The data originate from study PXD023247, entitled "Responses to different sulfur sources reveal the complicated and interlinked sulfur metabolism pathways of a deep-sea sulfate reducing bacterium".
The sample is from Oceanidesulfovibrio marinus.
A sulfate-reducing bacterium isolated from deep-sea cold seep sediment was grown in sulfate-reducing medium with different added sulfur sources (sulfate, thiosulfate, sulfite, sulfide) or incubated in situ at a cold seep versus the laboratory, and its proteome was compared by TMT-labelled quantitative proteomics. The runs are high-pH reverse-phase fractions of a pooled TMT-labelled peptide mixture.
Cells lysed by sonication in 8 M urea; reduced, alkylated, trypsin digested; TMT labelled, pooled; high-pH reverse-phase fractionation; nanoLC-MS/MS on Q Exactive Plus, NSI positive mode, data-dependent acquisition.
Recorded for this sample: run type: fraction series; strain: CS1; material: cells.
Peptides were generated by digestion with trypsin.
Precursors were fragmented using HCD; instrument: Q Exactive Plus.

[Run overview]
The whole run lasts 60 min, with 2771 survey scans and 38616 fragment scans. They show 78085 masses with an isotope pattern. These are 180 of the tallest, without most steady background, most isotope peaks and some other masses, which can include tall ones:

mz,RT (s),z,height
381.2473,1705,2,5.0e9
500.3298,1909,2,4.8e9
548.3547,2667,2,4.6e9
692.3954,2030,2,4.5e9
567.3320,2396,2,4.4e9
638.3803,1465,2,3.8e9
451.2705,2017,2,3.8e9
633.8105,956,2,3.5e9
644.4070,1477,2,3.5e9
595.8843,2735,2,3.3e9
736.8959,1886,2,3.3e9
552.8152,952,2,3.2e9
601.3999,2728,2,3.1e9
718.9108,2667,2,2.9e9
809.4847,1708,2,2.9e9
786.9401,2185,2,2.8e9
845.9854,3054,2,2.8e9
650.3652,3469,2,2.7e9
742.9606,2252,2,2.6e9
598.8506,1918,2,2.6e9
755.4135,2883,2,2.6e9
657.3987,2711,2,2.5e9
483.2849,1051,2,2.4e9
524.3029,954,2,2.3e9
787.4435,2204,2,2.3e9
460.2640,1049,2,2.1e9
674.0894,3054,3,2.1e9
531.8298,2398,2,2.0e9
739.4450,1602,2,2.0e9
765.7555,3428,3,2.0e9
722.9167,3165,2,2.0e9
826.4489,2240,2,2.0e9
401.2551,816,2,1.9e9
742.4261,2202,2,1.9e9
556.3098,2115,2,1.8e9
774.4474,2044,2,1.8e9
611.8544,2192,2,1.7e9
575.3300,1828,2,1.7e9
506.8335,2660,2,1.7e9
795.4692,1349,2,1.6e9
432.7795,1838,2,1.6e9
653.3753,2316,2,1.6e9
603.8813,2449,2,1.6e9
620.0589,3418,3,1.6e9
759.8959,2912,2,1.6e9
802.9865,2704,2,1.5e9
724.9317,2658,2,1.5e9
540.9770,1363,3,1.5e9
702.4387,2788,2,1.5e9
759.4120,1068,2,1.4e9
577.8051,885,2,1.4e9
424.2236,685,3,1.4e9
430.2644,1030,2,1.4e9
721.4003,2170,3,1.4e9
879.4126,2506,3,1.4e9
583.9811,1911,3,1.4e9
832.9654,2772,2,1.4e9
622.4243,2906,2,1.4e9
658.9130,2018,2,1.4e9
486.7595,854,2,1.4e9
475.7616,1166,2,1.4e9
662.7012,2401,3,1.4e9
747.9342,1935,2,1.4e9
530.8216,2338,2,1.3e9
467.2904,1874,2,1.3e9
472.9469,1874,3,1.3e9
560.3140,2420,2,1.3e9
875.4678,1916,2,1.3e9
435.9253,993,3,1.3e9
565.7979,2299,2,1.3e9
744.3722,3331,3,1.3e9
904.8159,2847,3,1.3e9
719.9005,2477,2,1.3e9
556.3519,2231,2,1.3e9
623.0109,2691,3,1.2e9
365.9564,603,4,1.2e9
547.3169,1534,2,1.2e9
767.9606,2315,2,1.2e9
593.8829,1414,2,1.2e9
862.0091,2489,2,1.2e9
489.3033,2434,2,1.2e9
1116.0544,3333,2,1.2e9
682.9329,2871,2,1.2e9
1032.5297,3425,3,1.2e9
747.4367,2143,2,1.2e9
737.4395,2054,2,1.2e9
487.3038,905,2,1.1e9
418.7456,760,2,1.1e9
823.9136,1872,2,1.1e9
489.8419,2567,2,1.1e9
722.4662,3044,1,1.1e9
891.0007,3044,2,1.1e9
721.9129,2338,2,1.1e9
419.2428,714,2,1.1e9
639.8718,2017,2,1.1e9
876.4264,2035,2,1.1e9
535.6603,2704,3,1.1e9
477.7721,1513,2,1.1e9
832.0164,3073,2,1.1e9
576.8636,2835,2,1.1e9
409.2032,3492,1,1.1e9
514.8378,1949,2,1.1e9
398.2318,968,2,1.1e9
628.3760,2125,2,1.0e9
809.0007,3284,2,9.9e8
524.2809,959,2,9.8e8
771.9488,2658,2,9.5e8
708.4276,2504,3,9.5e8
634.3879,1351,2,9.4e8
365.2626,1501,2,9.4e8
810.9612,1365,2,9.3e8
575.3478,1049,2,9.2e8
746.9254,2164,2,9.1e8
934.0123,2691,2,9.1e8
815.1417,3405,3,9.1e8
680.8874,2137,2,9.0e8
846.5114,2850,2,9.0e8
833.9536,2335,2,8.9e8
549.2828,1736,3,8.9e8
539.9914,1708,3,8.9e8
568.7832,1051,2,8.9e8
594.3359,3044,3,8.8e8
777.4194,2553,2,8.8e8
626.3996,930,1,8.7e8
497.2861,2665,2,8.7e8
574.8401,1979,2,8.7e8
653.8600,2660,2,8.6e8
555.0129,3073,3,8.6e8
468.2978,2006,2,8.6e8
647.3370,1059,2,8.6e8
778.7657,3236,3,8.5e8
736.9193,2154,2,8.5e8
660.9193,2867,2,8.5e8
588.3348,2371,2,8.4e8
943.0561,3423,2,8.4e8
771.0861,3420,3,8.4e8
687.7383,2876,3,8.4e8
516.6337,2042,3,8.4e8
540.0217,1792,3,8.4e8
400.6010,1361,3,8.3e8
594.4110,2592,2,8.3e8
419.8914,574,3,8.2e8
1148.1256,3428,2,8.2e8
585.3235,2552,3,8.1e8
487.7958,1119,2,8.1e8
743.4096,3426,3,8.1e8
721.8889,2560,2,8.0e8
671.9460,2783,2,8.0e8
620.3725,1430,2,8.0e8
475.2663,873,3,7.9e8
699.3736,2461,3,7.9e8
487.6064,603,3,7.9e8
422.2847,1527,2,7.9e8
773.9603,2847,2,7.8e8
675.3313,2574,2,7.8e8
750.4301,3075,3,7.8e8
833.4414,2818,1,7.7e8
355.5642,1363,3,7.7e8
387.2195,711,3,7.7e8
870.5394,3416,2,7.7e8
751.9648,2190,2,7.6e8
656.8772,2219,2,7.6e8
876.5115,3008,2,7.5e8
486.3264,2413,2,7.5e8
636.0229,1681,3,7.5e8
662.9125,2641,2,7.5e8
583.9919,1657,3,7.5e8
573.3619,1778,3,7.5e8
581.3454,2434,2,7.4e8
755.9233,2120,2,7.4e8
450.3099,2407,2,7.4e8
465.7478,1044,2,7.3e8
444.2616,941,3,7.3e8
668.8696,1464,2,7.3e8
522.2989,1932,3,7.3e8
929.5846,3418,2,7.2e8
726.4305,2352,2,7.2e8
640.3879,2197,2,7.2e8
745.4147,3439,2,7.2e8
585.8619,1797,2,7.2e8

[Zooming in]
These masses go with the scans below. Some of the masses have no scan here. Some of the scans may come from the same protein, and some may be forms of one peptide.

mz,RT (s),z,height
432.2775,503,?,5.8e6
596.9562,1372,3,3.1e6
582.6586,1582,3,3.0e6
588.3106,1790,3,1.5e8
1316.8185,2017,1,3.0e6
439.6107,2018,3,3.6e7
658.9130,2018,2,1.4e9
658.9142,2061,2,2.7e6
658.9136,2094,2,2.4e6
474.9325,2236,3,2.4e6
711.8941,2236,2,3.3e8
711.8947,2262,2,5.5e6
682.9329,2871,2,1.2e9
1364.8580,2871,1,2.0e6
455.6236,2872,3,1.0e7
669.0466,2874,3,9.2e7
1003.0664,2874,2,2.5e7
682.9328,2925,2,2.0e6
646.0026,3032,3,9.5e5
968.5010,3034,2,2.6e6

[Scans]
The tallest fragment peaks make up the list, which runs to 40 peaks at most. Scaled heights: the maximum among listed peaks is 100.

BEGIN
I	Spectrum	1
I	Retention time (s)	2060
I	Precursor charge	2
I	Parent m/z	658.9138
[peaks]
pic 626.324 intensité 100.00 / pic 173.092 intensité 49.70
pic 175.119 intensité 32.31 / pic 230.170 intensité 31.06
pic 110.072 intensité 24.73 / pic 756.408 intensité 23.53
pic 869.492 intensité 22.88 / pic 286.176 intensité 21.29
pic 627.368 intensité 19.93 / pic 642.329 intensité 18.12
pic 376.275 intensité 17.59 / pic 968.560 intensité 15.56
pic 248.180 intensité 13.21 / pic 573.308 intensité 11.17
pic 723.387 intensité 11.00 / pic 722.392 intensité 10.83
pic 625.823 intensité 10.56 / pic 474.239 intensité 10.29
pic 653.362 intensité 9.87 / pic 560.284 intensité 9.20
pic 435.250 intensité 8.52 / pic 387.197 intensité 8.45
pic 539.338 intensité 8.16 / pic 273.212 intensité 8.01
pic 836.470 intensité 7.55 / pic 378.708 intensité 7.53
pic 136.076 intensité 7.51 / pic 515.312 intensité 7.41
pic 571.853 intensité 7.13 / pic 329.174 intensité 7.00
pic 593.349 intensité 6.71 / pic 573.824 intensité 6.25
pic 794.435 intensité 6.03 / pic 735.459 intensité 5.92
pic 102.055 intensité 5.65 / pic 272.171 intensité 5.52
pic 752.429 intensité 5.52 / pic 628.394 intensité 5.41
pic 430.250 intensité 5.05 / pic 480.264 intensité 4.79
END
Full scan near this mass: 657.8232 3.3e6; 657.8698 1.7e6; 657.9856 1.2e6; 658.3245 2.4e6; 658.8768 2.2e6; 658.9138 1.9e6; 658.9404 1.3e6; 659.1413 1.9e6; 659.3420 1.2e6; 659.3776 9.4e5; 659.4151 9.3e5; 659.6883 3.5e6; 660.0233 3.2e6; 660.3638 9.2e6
Potential peptides: {"(+229.16)-AEVVEAIK(+229.16)": "probable"}
What each peak is: intact tag 230.170, y1 376.275, a1 273.212, E immonium 102.055, b4 628.394, b2 430.250

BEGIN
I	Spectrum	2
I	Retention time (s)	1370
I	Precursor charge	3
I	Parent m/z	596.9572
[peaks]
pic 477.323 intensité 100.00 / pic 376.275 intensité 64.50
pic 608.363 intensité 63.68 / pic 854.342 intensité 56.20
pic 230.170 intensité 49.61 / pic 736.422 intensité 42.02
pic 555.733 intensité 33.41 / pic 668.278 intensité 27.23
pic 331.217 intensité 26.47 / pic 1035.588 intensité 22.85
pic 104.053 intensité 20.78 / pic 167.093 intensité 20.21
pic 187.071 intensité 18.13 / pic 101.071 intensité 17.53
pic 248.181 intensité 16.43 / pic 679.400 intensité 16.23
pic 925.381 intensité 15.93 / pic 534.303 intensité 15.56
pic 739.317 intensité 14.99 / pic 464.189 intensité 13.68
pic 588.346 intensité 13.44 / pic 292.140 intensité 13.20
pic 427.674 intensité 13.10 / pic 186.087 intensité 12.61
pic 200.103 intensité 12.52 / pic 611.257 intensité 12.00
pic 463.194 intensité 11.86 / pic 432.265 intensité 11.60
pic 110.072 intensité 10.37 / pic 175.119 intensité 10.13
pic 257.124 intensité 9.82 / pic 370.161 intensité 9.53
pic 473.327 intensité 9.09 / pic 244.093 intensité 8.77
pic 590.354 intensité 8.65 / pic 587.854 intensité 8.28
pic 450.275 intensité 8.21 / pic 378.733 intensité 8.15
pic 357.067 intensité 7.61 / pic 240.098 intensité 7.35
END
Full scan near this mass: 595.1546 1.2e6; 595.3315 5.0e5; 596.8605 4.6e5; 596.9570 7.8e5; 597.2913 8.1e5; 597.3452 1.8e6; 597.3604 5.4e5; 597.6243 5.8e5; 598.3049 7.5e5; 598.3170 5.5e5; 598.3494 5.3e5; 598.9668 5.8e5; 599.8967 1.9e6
Potential peptides: no reliable match

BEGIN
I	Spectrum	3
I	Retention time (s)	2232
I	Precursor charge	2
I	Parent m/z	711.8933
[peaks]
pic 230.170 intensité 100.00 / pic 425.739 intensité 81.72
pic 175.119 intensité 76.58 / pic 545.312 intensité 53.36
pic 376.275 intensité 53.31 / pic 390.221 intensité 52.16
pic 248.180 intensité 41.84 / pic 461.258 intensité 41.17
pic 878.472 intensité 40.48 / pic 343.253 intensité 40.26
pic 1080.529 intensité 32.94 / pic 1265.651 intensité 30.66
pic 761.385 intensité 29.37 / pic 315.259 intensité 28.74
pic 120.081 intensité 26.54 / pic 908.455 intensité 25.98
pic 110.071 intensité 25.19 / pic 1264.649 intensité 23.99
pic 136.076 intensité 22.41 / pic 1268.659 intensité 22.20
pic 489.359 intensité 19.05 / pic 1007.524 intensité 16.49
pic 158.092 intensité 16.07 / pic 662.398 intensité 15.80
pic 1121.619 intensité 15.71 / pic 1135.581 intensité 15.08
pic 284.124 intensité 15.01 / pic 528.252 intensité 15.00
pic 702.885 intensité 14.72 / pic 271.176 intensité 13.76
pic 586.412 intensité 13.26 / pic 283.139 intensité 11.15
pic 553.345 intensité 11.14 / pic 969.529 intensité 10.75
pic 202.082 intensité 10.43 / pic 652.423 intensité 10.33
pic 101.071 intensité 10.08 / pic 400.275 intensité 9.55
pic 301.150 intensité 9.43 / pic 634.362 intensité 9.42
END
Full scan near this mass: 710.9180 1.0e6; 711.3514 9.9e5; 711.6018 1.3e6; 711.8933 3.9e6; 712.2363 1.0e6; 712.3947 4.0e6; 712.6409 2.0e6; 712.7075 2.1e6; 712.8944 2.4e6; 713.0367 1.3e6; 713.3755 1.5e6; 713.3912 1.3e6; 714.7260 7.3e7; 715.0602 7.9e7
Potential peptides: {"(+229.16)-ISDSEFVQLR": "secure"}
What each peak is: intact tag 230.170, y1 175.119, b3 545.312, y7 878.472, b1 343.253, y9 1080.529, b5 761.385, a1 315.259, F immonium 120.081, b6 908.455, b7 1007.524, y1-NH3 158.092, y5 662.398, b8 1135.581, prec-H2O²⁺ 702.885, y2-NH3 271.176, Q immonium 101.071

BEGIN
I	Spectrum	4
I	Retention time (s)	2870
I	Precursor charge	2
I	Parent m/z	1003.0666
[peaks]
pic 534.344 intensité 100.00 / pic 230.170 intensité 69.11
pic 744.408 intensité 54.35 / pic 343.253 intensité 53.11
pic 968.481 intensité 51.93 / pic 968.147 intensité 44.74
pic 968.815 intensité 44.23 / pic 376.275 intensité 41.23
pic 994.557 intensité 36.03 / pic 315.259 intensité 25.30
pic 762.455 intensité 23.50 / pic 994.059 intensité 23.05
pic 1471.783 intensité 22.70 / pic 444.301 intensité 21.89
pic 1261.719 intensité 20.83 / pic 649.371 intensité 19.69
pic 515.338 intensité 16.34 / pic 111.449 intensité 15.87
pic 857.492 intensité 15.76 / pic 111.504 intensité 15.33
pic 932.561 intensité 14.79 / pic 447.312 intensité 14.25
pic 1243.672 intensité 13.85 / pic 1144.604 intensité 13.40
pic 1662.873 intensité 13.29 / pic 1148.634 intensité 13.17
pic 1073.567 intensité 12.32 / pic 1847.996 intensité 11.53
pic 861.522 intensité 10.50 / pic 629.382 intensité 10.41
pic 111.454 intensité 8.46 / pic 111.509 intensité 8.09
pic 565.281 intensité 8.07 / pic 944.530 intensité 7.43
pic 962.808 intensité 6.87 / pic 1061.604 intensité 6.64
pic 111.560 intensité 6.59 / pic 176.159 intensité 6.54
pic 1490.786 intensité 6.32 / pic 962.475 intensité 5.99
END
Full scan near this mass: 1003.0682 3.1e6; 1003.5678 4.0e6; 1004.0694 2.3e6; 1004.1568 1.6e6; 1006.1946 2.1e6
Potential peptides: {"(+229.16)-ITANDLSEAVLDSAK(+229.16)": "secure"}
What each peak is: y3 534.344, intact tag 230.170, b5 744.408, b1 343.253, y1 376.275, prec-NH3²⁺ 994.557, a1 315.259, y5 762.455, prec-H2O²⁺ 994.059, b12 1471.783, b2 444.301, y10 1261.719, y4 649.371, b3 515.338, b6 857.492, y7 932.561, y2 447.312, b10 1243.672, b9 1144.604, y14 1662.873, y9 1148.634, b8 1073.567, y6 861.522, b4 629.382, b7 944.530, y8 1061.604, y12 1490.786

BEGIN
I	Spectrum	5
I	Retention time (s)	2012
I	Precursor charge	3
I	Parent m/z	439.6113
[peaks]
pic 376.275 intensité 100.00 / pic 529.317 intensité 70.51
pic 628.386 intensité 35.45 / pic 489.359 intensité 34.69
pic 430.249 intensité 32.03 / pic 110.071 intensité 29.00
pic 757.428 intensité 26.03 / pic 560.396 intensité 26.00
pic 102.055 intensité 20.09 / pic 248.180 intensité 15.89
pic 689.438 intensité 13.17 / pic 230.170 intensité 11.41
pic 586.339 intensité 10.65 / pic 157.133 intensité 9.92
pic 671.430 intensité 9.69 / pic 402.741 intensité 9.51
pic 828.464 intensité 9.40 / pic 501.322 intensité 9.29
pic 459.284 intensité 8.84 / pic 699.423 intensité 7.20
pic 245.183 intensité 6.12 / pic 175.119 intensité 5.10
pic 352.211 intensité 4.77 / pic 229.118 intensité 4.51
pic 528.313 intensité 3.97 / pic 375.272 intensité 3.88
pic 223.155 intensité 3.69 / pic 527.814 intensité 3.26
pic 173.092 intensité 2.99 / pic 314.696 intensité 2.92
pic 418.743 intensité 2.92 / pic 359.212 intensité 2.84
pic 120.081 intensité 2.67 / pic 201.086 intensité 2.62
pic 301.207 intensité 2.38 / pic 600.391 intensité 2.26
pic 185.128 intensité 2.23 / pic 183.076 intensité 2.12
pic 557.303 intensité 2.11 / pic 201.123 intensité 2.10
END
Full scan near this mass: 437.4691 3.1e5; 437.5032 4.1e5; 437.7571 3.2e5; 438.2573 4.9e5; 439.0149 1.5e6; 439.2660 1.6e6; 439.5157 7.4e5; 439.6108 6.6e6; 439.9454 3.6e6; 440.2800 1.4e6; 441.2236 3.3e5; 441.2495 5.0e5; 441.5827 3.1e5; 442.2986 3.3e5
The same neutral mass as scan 1, in a different charge state. Shared peaks include that scan's b2, b4 and y1.
Potential peptides: {"(+229.16)-AEVVEAIK(+229.16)": "secure"}
What each peak is: y1 376.275, b3 529.317, b4 628.386, y2 489.359, b2 430.249, b5 757.428, y3 560.396, E immonium 102.055, y4 689.438, intact tag 230.170, AI-CO internal 157.133, y4-H2O 671.430, b6 828.464, a3 501.322, y2²⁺ 245.183, EV internal 229.118, EA-CO internal 173.092, EA internal 201.086, b1 301.207, a4 600.391, AI internal 185.128, EA-H2O internal 183.076, EV-CO internal 201.123

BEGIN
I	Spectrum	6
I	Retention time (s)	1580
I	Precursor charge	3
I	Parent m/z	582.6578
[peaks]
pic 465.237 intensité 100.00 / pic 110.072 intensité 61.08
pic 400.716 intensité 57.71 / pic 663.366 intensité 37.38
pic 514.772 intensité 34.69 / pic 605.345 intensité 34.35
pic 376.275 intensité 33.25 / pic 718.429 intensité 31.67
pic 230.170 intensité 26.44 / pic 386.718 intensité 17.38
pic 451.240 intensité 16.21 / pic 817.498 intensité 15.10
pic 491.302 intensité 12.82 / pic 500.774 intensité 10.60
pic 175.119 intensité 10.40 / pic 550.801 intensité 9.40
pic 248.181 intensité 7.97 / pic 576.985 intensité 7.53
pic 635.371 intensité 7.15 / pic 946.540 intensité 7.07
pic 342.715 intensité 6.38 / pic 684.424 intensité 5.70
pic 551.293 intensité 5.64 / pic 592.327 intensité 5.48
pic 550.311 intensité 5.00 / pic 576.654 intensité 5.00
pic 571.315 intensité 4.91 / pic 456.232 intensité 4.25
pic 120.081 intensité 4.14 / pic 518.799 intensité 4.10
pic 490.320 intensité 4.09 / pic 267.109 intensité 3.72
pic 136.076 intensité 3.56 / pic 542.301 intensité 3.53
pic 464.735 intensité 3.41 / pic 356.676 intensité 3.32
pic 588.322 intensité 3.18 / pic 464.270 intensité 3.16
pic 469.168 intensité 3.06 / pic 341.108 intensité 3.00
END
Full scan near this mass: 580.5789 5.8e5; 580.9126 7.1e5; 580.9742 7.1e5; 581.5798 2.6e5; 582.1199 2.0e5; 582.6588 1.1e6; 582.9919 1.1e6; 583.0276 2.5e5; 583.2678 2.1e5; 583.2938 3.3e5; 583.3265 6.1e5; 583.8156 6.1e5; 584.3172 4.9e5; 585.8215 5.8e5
Potential peptides: {"(+229.16)-FTGGAHEVLNDK(+229.16)": "secure"}
What each peak is: b7²⁺ 465.237, H immonium 110.072, b6²⁺ 400.716, b5 663.366, b8²⁺ 514.772, y3 605.345, y1 376.275, y4 718.429, intact tag 230.170, y5 817.498, y2 491.302, prec-NH3³⁺ 576.985, a5 635.371, y6 946.540, b4 592.327, prec-H2O³⁺ 576.654, b9²⁺ 571.315, b7-H2O²⁺ 456.232, F immonium 120.081, HE internal 267.109, y7²⁺ 542.301, y3-NH3 588.322

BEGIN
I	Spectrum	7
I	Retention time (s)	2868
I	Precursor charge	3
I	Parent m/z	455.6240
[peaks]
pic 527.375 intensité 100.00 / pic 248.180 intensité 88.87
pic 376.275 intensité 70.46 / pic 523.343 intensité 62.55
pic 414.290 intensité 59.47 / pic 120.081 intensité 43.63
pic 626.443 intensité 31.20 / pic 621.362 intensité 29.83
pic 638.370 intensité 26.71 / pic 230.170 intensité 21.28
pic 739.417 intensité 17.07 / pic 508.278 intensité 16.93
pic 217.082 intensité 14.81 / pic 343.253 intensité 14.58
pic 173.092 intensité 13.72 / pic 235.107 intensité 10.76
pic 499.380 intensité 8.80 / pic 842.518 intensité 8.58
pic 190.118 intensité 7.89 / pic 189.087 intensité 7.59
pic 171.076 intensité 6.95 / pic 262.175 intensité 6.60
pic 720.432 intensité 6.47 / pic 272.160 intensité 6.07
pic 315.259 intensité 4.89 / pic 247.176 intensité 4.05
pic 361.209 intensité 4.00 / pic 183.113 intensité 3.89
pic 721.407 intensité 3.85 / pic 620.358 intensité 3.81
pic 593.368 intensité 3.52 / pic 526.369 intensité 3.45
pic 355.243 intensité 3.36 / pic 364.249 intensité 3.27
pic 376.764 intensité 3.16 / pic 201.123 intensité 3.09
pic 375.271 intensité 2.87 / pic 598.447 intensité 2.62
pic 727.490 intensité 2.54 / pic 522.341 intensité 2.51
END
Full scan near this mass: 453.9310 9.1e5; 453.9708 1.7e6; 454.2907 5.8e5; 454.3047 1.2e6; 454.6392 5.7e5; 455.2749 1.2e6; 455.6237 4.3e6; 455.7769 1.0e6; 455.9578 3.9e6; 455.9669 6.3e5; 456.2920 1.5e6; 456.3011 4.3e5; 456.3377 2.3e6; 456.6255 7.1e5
Potential peptides: {"(+229.16)-IAIVTDFK(+229.16)": "secure"}
What each peak is: b3 527.375, y1 376.275, y2 523.343, b2 414.290, F immonium 120.081, b4 626.443, y3 638.370, intact tag 230.170, y4 739.417, TD internal 217.082, b1 343.253, a3 499.380, b6 842.518, TD-CO internal 189.087, y2²⁺ 262.175, a1 315.259, y4-H2O²⁺ 361.209, VT-H2O internal 183.113, y4-H2O 721.407, y3-H2O 620.358, VT internal 201.123, a4 598.447, b5 727.490

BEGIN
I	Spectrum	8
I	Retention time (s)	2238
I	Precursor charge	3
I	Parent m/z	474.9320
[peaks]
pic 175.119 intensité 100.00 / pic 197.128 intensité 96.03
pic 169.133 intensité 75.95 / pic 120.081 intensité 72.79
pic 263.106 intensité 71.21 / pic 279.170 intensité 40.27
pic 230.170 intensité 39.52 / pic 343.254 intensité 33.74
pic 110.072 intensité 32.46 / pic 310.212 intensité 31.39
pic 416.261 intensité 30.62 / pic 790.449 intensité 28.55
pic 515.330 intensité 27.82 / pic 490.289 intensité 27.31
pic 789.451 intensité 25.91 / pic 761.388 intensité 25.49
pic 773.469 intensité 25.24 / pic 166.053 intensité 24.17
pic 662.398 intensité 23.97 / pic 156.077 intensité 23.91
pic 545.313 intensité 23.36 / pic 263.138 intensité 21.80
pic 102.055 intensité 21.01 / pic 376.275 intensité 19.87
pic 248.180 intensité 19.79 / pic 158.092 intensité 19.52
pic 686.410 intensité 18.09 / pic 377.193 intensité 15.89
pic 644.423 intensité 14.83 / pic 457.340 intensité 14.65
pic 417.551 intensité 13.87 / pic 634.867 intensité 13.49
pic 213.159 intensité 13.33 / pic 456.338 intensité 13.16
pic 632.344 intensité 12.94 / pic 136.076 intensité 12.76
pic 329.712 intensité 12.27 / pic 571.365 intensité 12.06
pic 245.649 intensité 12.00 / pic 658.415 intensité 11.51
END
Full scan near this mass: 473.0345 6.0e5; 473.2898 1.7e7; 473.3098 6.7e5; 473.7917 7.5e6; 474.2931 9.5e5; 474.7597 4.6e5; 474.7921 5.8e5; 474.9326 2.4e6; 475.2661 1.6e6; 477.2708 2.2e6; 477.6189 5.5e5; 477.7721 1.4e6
Same neutral mass as scan 3, in a different charge state and at about the same time. Shared peaks include scan 3's b1, b3, b5, y1 and y5.
Potential peptides: {"(+229.16)-ISDSEFVQLR": "secure"}
What each peak is: y1 175.119, F immonium 120.081, intact tag 230.170, b1 343.254, y3 416.261, y4 515.330, b5 761.388, y5 662.398, b3 545.313, E immonium 102.055, y1-NH3 158.092, b4 632.344

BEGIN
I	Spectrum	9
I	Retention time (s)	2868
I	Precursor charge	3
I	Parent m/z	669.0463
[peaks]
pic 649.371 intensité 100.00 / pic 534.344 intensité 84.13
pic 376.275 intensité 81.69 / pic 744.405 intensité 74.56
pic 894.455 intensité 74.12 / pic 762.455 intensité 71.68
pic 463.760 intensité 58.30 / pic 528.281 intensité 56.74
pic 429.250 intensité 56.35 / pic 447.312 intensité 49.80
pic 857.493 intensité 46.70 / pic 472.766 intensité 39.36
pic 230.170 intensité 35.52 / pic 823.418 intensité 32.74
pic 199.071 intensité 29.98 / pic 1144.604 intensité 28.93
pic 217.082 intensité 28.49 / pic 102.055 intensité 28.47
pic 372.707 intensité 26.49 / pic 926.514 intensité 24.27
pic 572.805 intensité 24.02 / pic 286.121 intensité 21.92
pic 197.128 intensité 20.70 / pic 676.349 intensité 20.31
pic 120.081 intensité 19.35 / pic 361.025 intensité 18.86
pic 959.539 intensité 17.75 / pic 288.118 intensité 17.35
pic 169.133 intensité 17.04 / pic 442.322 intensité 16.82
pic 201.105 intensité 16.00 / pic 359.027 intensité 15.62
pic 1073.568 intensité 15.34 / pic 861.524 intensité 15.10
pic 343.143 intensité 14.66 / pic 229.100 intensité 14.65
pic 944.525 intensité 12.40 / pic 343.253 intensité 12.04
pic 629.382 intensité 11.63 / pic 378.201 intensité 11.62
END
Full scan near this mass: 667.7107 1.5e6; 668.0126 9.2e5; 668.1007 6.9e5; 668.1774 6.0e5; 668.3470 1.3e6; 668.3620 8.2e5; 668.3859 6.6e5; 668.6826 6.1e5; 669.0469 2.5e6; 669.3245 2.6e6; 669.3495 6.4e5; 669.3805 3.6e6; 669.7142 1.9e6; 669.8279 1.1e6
Same neutral mass as scan 4, in a different charge state and at about the same time. Recurring here: scan 4's b8, b9, y1, y2, y3, y4, y5 and y6.
Potential peptides: {"(+229.16)-ITANDLSEAVLDSAK(+229.16)": "secure"}
What each peak is: y4 649.371, y3 534.344, y1 376.275, b5 744.405, y5 762.455, y2 447.312, b6 857.493, intact tag 230.170, SE-H2O internal 199.071, b9 1144.604, SE internal 217.082, E immonium 102.055, b7-H2O 926.514, SEA internal 288.118, b8 1073.568, y6 861.524, b7 944.525, b1 343.253, b4 629.382

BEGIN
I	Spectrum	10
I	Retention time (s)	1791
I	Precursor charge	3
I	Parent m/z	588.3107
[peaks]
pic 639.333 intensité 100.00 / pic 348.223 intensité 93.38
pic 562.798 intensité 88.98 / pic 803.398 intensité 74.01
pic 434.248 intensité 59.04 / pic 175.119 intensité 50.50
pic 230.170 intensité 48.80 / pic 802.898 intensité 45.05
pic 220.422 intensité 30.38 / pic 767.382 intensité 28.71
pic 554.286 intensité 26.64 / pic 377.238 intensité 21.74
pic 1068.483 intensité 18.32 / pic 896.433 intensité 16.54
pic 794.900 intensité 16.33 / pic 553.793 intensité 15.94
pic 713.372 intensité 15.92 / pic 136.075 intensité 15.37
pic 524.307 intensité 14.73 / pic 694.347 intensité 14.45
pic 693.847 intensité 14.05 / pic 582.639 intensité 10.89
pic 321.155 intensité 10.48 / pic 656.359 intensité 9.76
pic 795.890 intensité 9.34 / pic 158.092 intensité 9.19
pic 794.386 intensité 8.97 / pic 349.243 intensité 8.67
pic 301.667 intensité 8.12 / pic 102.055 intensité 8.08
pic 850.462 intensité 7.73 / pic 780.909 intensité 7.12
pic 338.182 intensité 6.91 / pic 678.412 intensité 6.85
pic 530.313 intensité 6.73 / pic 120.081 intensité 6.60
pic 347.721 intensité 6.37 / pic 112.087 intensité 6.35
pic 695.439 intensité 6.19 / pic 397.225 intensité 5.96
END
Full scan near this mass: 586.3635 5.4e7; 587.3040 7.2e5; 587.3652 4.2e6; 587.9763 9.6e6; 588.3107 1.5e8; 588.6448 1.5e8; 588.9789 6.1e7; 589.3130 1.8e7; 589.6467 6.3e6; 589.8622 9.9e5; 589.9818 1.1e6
Potential peptides: {"(+229.16)-FFDQEGDK(+229.16)YR": "secure"}
What each peak is: b3 639.333, y3²⁺ 348.223, y7²⁺ 562.798, y5²⁺ 434.248, y1 175.119, intact tag 230.170, y7-NH3²⁺ 554.286, b1 377.238, b7 1068.483, b5 896.433, b9²⁺ 794.900, y7-H2O²⁺ 553.793, b8²⁺ 713.372, Y immonium 136.075, b2 524.307, y9²⁺ 13C 694.347, y9²⁺ 693.847, prec-NH3³⁺ 582.639, y2-NH3 321.155, y1-NH3 158.092, a1 349.243, E immonium 102.055, y5-NH3 850.462, y2 338.182, y3-NH3 678.412, GDK(+229.16) internal 530.313, F immonium 120.081, R-NH3 immonium 112.087, y3 695.439, y4-NH3²⁺ 397.225

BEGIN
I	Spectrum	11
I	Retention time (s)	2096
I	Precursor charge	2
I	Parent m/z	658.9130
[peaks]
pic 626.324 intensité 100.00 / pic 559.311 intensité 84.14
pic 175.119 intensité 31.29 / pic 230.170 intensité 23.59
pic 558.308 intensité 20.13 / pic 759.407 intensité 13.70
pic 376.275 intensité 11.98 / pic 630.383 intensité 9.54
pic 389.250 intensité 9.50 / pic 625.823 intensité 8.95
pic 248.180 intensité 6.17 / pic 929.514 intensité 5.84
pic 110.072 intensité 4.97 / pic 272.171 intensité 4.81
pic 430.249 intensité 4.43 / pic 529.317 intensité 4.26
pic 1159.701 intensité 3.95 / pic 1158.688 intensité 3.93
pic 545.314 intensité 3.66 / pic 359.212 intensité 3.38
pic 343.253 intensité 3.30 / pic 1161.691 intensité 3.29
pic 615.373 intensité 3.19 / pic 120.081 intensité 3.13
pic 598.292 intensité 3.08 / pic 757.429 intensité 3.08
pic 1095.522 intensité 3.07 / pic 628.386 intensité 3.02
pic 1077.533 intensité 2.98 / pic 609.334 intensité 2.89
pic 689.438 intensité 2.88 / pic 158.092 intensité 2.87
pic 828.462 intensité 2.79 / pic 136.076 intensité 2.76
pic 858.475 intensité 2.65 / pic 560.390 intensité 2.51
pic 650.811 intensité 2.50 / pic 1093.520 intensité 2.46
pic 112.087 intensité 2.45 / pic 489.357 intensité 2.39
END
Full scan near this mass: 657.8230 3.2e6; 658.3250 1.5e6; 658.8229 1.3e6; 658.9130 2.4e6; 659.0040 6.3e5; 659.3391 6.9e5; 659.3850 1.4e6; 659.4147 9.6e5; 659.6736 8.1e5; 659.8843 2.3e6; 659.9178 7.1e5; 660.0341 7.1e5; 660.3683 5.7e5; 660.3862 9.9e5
Same neutral mass as scan 5, at another charge. Recurring here: scan 5's b3, b4, b5, b6, y1, y2, y3 and y4.
Potential peptides: {"(+229.16)-AEVVEAIK(+229.16)": "probable"}
What each peak is: intact tag 230.170, y1 376.275, b2 430.249, b3 529.317, b5 757.429, b4 628.386, y4 689.438, b6 828.462, y3 560.390, y2 489.357

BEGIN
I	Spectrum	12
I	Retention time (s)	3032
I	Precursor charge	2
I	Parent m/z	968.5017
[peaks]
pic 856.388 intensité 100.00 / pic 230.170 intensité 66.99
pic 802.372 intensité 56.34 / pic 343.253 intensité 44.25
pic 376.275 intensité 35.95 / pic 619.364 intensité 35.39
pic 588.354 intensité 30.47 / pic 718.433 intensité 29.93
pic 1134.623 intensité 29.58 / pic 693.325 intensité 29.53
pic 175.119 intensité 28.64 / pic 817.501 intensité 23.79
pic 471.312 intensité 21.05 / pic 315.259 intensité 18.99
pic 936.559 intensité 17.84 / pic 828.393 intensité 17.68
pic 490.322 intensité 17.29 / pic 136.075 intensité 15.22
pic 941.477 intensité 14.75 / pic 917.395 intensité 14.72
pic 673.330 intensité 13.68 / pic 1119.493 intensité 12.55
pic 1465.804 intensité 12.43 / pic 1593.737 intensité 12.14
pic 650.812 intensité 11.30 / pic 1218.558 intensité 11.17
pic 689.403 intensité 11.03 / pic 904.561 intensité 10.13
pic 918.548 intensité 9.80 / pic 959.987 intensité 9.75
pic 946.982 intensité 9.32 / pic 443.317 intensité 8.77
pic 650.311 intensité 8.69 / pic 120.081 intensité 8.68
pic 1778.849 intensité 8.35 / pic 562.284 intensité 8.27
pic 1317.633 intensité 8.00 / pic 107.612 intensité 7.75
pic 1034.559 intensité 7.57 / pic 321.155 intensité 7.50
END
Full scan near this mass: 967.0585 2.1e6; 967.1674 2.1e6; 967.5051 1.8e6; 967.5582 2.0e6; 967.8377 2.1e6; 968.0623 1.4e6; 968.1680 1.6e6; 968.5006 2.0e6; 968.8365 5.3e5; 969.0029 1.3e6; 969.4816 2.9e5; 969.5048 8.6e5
Potential peptides: {"(+229.16)-LFEVVTTN(+0.98)ETSFYR": "secure"}
What each peak is: intact tag 230.170, y6 802.372, b1 343.253, b3 619.364, b4 718.433, b8 1134.623, y1 175.119, b5 817.501, a1 315.259, b2 490.322, Y immonium 136.075, y7 917.395, y5 673.330, y9 1119.493, y13 1593.737, y11-NH3²⁺ 650.812, y10 1218.558, b6 918.548, prec-NH3²⁺ 959.987, y11-H2O²⁺ 650.311, F immonium 120.081, y11 1317.633, y2-NH3 321.155

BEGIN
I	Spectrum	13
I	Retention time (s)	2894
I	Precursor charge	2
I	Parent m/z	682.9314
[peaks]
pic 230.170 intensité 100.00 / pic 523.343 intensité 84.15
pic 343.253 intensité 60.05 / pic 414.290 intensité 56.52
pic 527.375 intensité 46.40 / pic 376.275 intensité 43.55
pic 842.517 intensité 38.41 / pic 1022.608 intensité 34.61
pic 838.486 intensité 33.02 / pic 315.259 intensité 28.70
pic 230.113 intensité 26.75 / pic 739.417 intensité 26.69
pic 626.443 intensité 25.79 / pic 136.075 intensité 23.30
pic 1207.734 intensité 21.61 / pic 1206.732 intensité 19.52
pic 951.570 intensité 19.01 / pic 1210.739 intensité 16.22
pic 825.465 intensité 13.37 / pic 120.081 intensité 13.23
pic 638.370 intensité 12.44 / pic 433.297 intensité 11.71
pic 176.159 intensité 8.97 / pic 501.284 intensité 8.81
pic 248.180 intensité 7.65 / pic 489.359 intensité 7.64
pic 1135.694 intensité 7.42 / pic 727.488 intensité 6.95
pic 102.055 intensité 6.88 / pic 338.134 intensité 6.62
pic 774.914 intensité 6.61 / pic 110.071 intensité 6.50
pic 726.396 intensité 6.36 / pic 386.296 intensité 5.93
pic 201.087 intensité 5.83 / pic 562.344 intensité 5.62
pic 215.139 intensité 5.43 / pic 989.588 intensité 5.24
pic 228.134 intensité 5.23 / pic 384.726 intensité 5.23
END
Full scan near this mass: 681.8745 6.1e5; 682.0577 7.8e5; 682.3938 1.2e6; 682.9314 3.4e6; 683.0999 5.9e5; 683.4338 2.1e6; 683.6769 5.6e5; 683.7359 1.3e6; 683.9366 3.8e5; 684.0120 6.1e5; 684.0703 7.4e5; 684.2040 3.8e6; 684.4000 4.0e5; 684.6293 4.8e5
The same neutral mass as scan 7, in a different charge state and at about the same time. Recurring here: that scan's b3, b4, b5, b6, y1, y2, y3 and y4.
Potential peptides: {"(+229.16)-IAIVTDFK(+229.16)": "secure"}
What each peak is: intact tag 230.170, y2 523.343, b1 343.253, b2 414.290, b3 527.375, y1 376.275, b6 842.517, y7 1022.608, y5 838.486, a1 315.259, y4 739.417, b4 626.443, y6 951.570, F immonium 120.081, y3 638.370, b5 727.488, a2 386.296, b7 989.588

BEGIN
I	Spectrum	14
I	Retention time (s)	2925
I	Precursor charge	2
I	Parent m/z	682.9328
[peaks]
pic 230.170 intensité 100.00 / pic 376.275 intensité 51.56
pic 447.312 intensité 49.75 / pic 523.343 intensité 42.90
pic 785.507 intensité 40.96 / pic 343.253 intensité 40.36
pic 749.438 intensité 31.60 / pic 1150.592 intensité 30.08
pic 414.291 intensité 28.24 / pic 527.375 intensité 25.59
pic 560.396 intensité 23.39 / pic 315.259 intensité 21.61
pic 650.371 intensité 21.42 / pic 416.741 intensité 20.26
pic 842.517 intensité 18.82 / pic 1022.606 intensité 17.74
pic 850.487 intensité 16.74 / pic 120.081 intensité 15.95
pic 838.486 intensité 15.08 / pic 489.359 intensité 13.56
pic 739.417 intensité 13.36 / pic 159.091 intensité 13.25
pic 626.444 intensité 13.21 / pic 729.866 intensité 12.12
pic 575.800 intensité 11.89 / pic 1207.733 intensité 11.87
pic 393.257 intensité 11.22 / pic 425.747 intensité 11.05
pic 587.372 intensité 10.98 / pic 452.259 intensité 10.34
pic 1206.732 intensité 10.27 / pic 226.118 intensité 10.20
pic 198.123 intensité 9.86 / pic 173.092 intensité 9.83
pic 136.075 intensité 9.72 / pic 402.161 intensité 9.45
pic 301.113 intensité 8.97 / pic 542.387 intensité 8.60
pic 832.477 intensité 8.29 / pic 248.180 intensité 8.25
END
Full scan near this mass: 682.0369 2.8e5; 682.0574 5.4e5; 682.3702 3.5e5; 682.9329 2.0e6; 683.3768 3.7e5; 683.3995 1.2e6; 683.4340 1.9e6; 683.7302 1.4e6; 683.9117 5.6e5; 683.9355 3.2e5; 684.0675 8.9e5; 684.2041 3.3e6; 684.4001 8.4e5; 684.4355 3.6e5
The same neutral mass as scan 7, in a different charge state. The peaks in common include scan 7's b1, b2, b3, b4, b6, y1, y2 and y4.
Potential peptides: {"(+229.16)-IAIVTDFK(+229.16)": "secure"}
What each peak is: intact tag 230.170, y1 376.275, y2 523.343, b1 343.253, b2 414.291, b3 527.375, a1 315.259, b6 842.517, y7 1022.606, F immonium 120.081, y5 838.486, y4 739.417, b4 626.444

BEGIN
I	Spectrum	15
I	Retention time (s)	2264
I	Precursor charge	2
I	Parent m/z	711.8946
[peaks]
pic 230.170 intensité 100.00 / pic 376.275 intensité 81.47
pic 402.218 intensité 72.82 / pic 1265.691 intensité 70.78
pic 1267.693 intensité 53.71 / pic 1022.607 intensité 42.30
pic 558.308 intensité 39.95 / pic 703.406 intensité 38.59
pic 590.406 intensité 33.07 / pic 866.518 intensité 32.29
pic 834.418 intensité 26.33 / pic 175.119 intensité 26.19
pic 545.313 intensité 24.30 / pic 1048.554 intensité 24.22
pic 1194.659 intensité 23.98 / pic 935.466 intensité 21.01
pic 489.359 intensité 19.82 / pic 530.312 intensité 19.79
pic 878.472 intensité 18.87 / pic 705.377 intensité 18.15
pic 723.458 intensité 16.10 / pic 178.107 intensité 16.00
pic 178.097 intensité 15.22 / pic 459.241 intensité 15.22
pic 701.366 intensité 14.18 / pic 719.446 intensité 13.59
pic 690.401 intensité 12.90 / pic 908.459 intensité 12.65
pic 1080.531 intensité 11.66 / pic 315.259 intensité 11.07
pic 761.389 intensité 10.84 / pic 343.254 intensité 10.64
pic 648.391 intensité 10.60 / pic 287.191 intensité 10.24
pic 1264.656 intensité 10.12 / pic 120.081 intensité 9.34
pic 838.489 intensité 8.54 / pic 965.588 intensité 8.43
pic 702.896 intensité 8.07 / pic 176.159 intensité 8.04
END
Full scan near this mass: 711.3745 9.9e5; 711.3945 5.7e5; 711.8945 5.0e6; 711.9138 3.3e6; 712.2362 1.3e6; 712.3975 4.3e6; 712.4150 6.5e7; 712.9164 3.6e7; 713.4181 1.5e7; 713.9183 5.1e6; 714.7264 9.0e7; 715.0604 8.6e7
The same neutral mass as scan 8, in a different charge state and at about the same time. Recurring here: that scan's b1, b3, b5 and y1.
Potential peptides: {"(+229.16)-ISDSEFVQLR": "probable"}
What each peak is: intact tag 230.170, y1 175.119, b3 545.313, y7 878.472, b6 908.459, y9 1080.531, a1 315.259, b5 761.389, b1 343.254, F immonium 120.081
Apparently also in the isolation window: (+229.16)-GDGVFETLK(+229.16), charge 2, m/z 712.41; its peaks: y1 376.275, b2 402.218, b3 459.241, y2 489.359, b4 558.308, y3 590.406, b5 705.377, y4 719.446, b6 834.418, y5 866.518, b7 935.466, y6 965.588, y7 1022.607, b8 1048.554

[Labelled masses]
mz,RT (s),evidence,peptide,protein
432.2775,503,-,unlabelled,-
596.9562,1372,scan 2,unlabelled,-
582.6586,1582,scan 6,(+229.16)-FTGGAHEVLNDK(+229.16),rplJ
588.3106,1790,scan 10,(+229.16)-FFDQEGDK(+229.16)YR,protein-glutamate O-methyltransferase (A0A6P1ZFV8)
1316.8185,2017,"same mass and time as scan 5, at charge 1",(+229.16)-AEVVEAIK(+229.16),rplJ
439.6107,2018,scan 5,(+229.16)-AEVVEAIK(+229.16),rplJ
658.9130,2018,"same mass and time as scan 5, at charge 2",(+229.16)-AEVVEAIK(+229.16),rplJ
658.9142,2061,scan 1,(+229.16)-AEVVEAIK(+229.16),rplJ
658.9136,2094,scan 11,(+229.16)-AEVVEAIK(+229.16),rplJ
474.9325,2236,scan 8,(+229.16)-ISDSEFVQLR,protein-glutamate O-methyltransferase (A0A6P1ZFV8)
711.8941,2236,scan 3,(+229.16)-ISDSEFVQLR,protein-glutamate O-methyltransferase (A0A6P1ZFV8)
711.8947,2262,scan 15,(+229.16)-ISDSEFVQLR,protein-glutamate O-methyltransferase (A0A6P1ZFV8)
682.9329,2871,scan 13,(+229.16)-IAIVTDFK(+229.16),rplJ
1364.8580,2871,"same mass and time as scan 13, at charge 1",(+229.16)-IAIVTDFK(+229.16),rplJ
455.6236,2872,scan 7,(+229.16)-IAIVTDFK(+229.16),rplJ
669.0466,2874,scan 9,(+229.16)-ITANDLSEAVLDSAK(+229.16),protein-glutamate O-methyltransferase (A0A6P1ZFV8)
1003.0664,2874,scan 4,(+229.16)-ITANDLSEAVLDSAK(+229.16),protein-glutamate O-methyltransferase (A0A6P1ZFV8)
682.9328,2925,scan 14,(+229.16)-IAIVTDFK(+229.16),rplJ
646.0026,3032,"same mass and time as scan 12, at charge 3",(+229.16)-LFEVVTTN(+0.98)ETSFYR,protein-glutamate O-methyltransferase (A0A6P1ZFV8)
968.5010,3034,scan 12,(+229.16)-LFEVVTTN(+0.98)ETSFYR,protein-glutamate O-methyltransferase (A0A6P1ZFV8)

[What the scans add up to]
- Scans 1, 5, 6, 7, 11, 13 and 14: 3 peptides of Large ribosomal subunit protein uL10 (rplJ, A0ABX6NLF8). These scans cover residues 7-14, 22-29 and 62-73 of its 173 residues.
- Scans 3, 4, 8, 9, 10, 12 and 15: 4 peptides of protein-glutamate O-methyltransferase (DQK91_12875, A0A6P1ZFV8). These scans cover residues 17-26, 81-94, 157-171 and 191-200 of its 291 residues.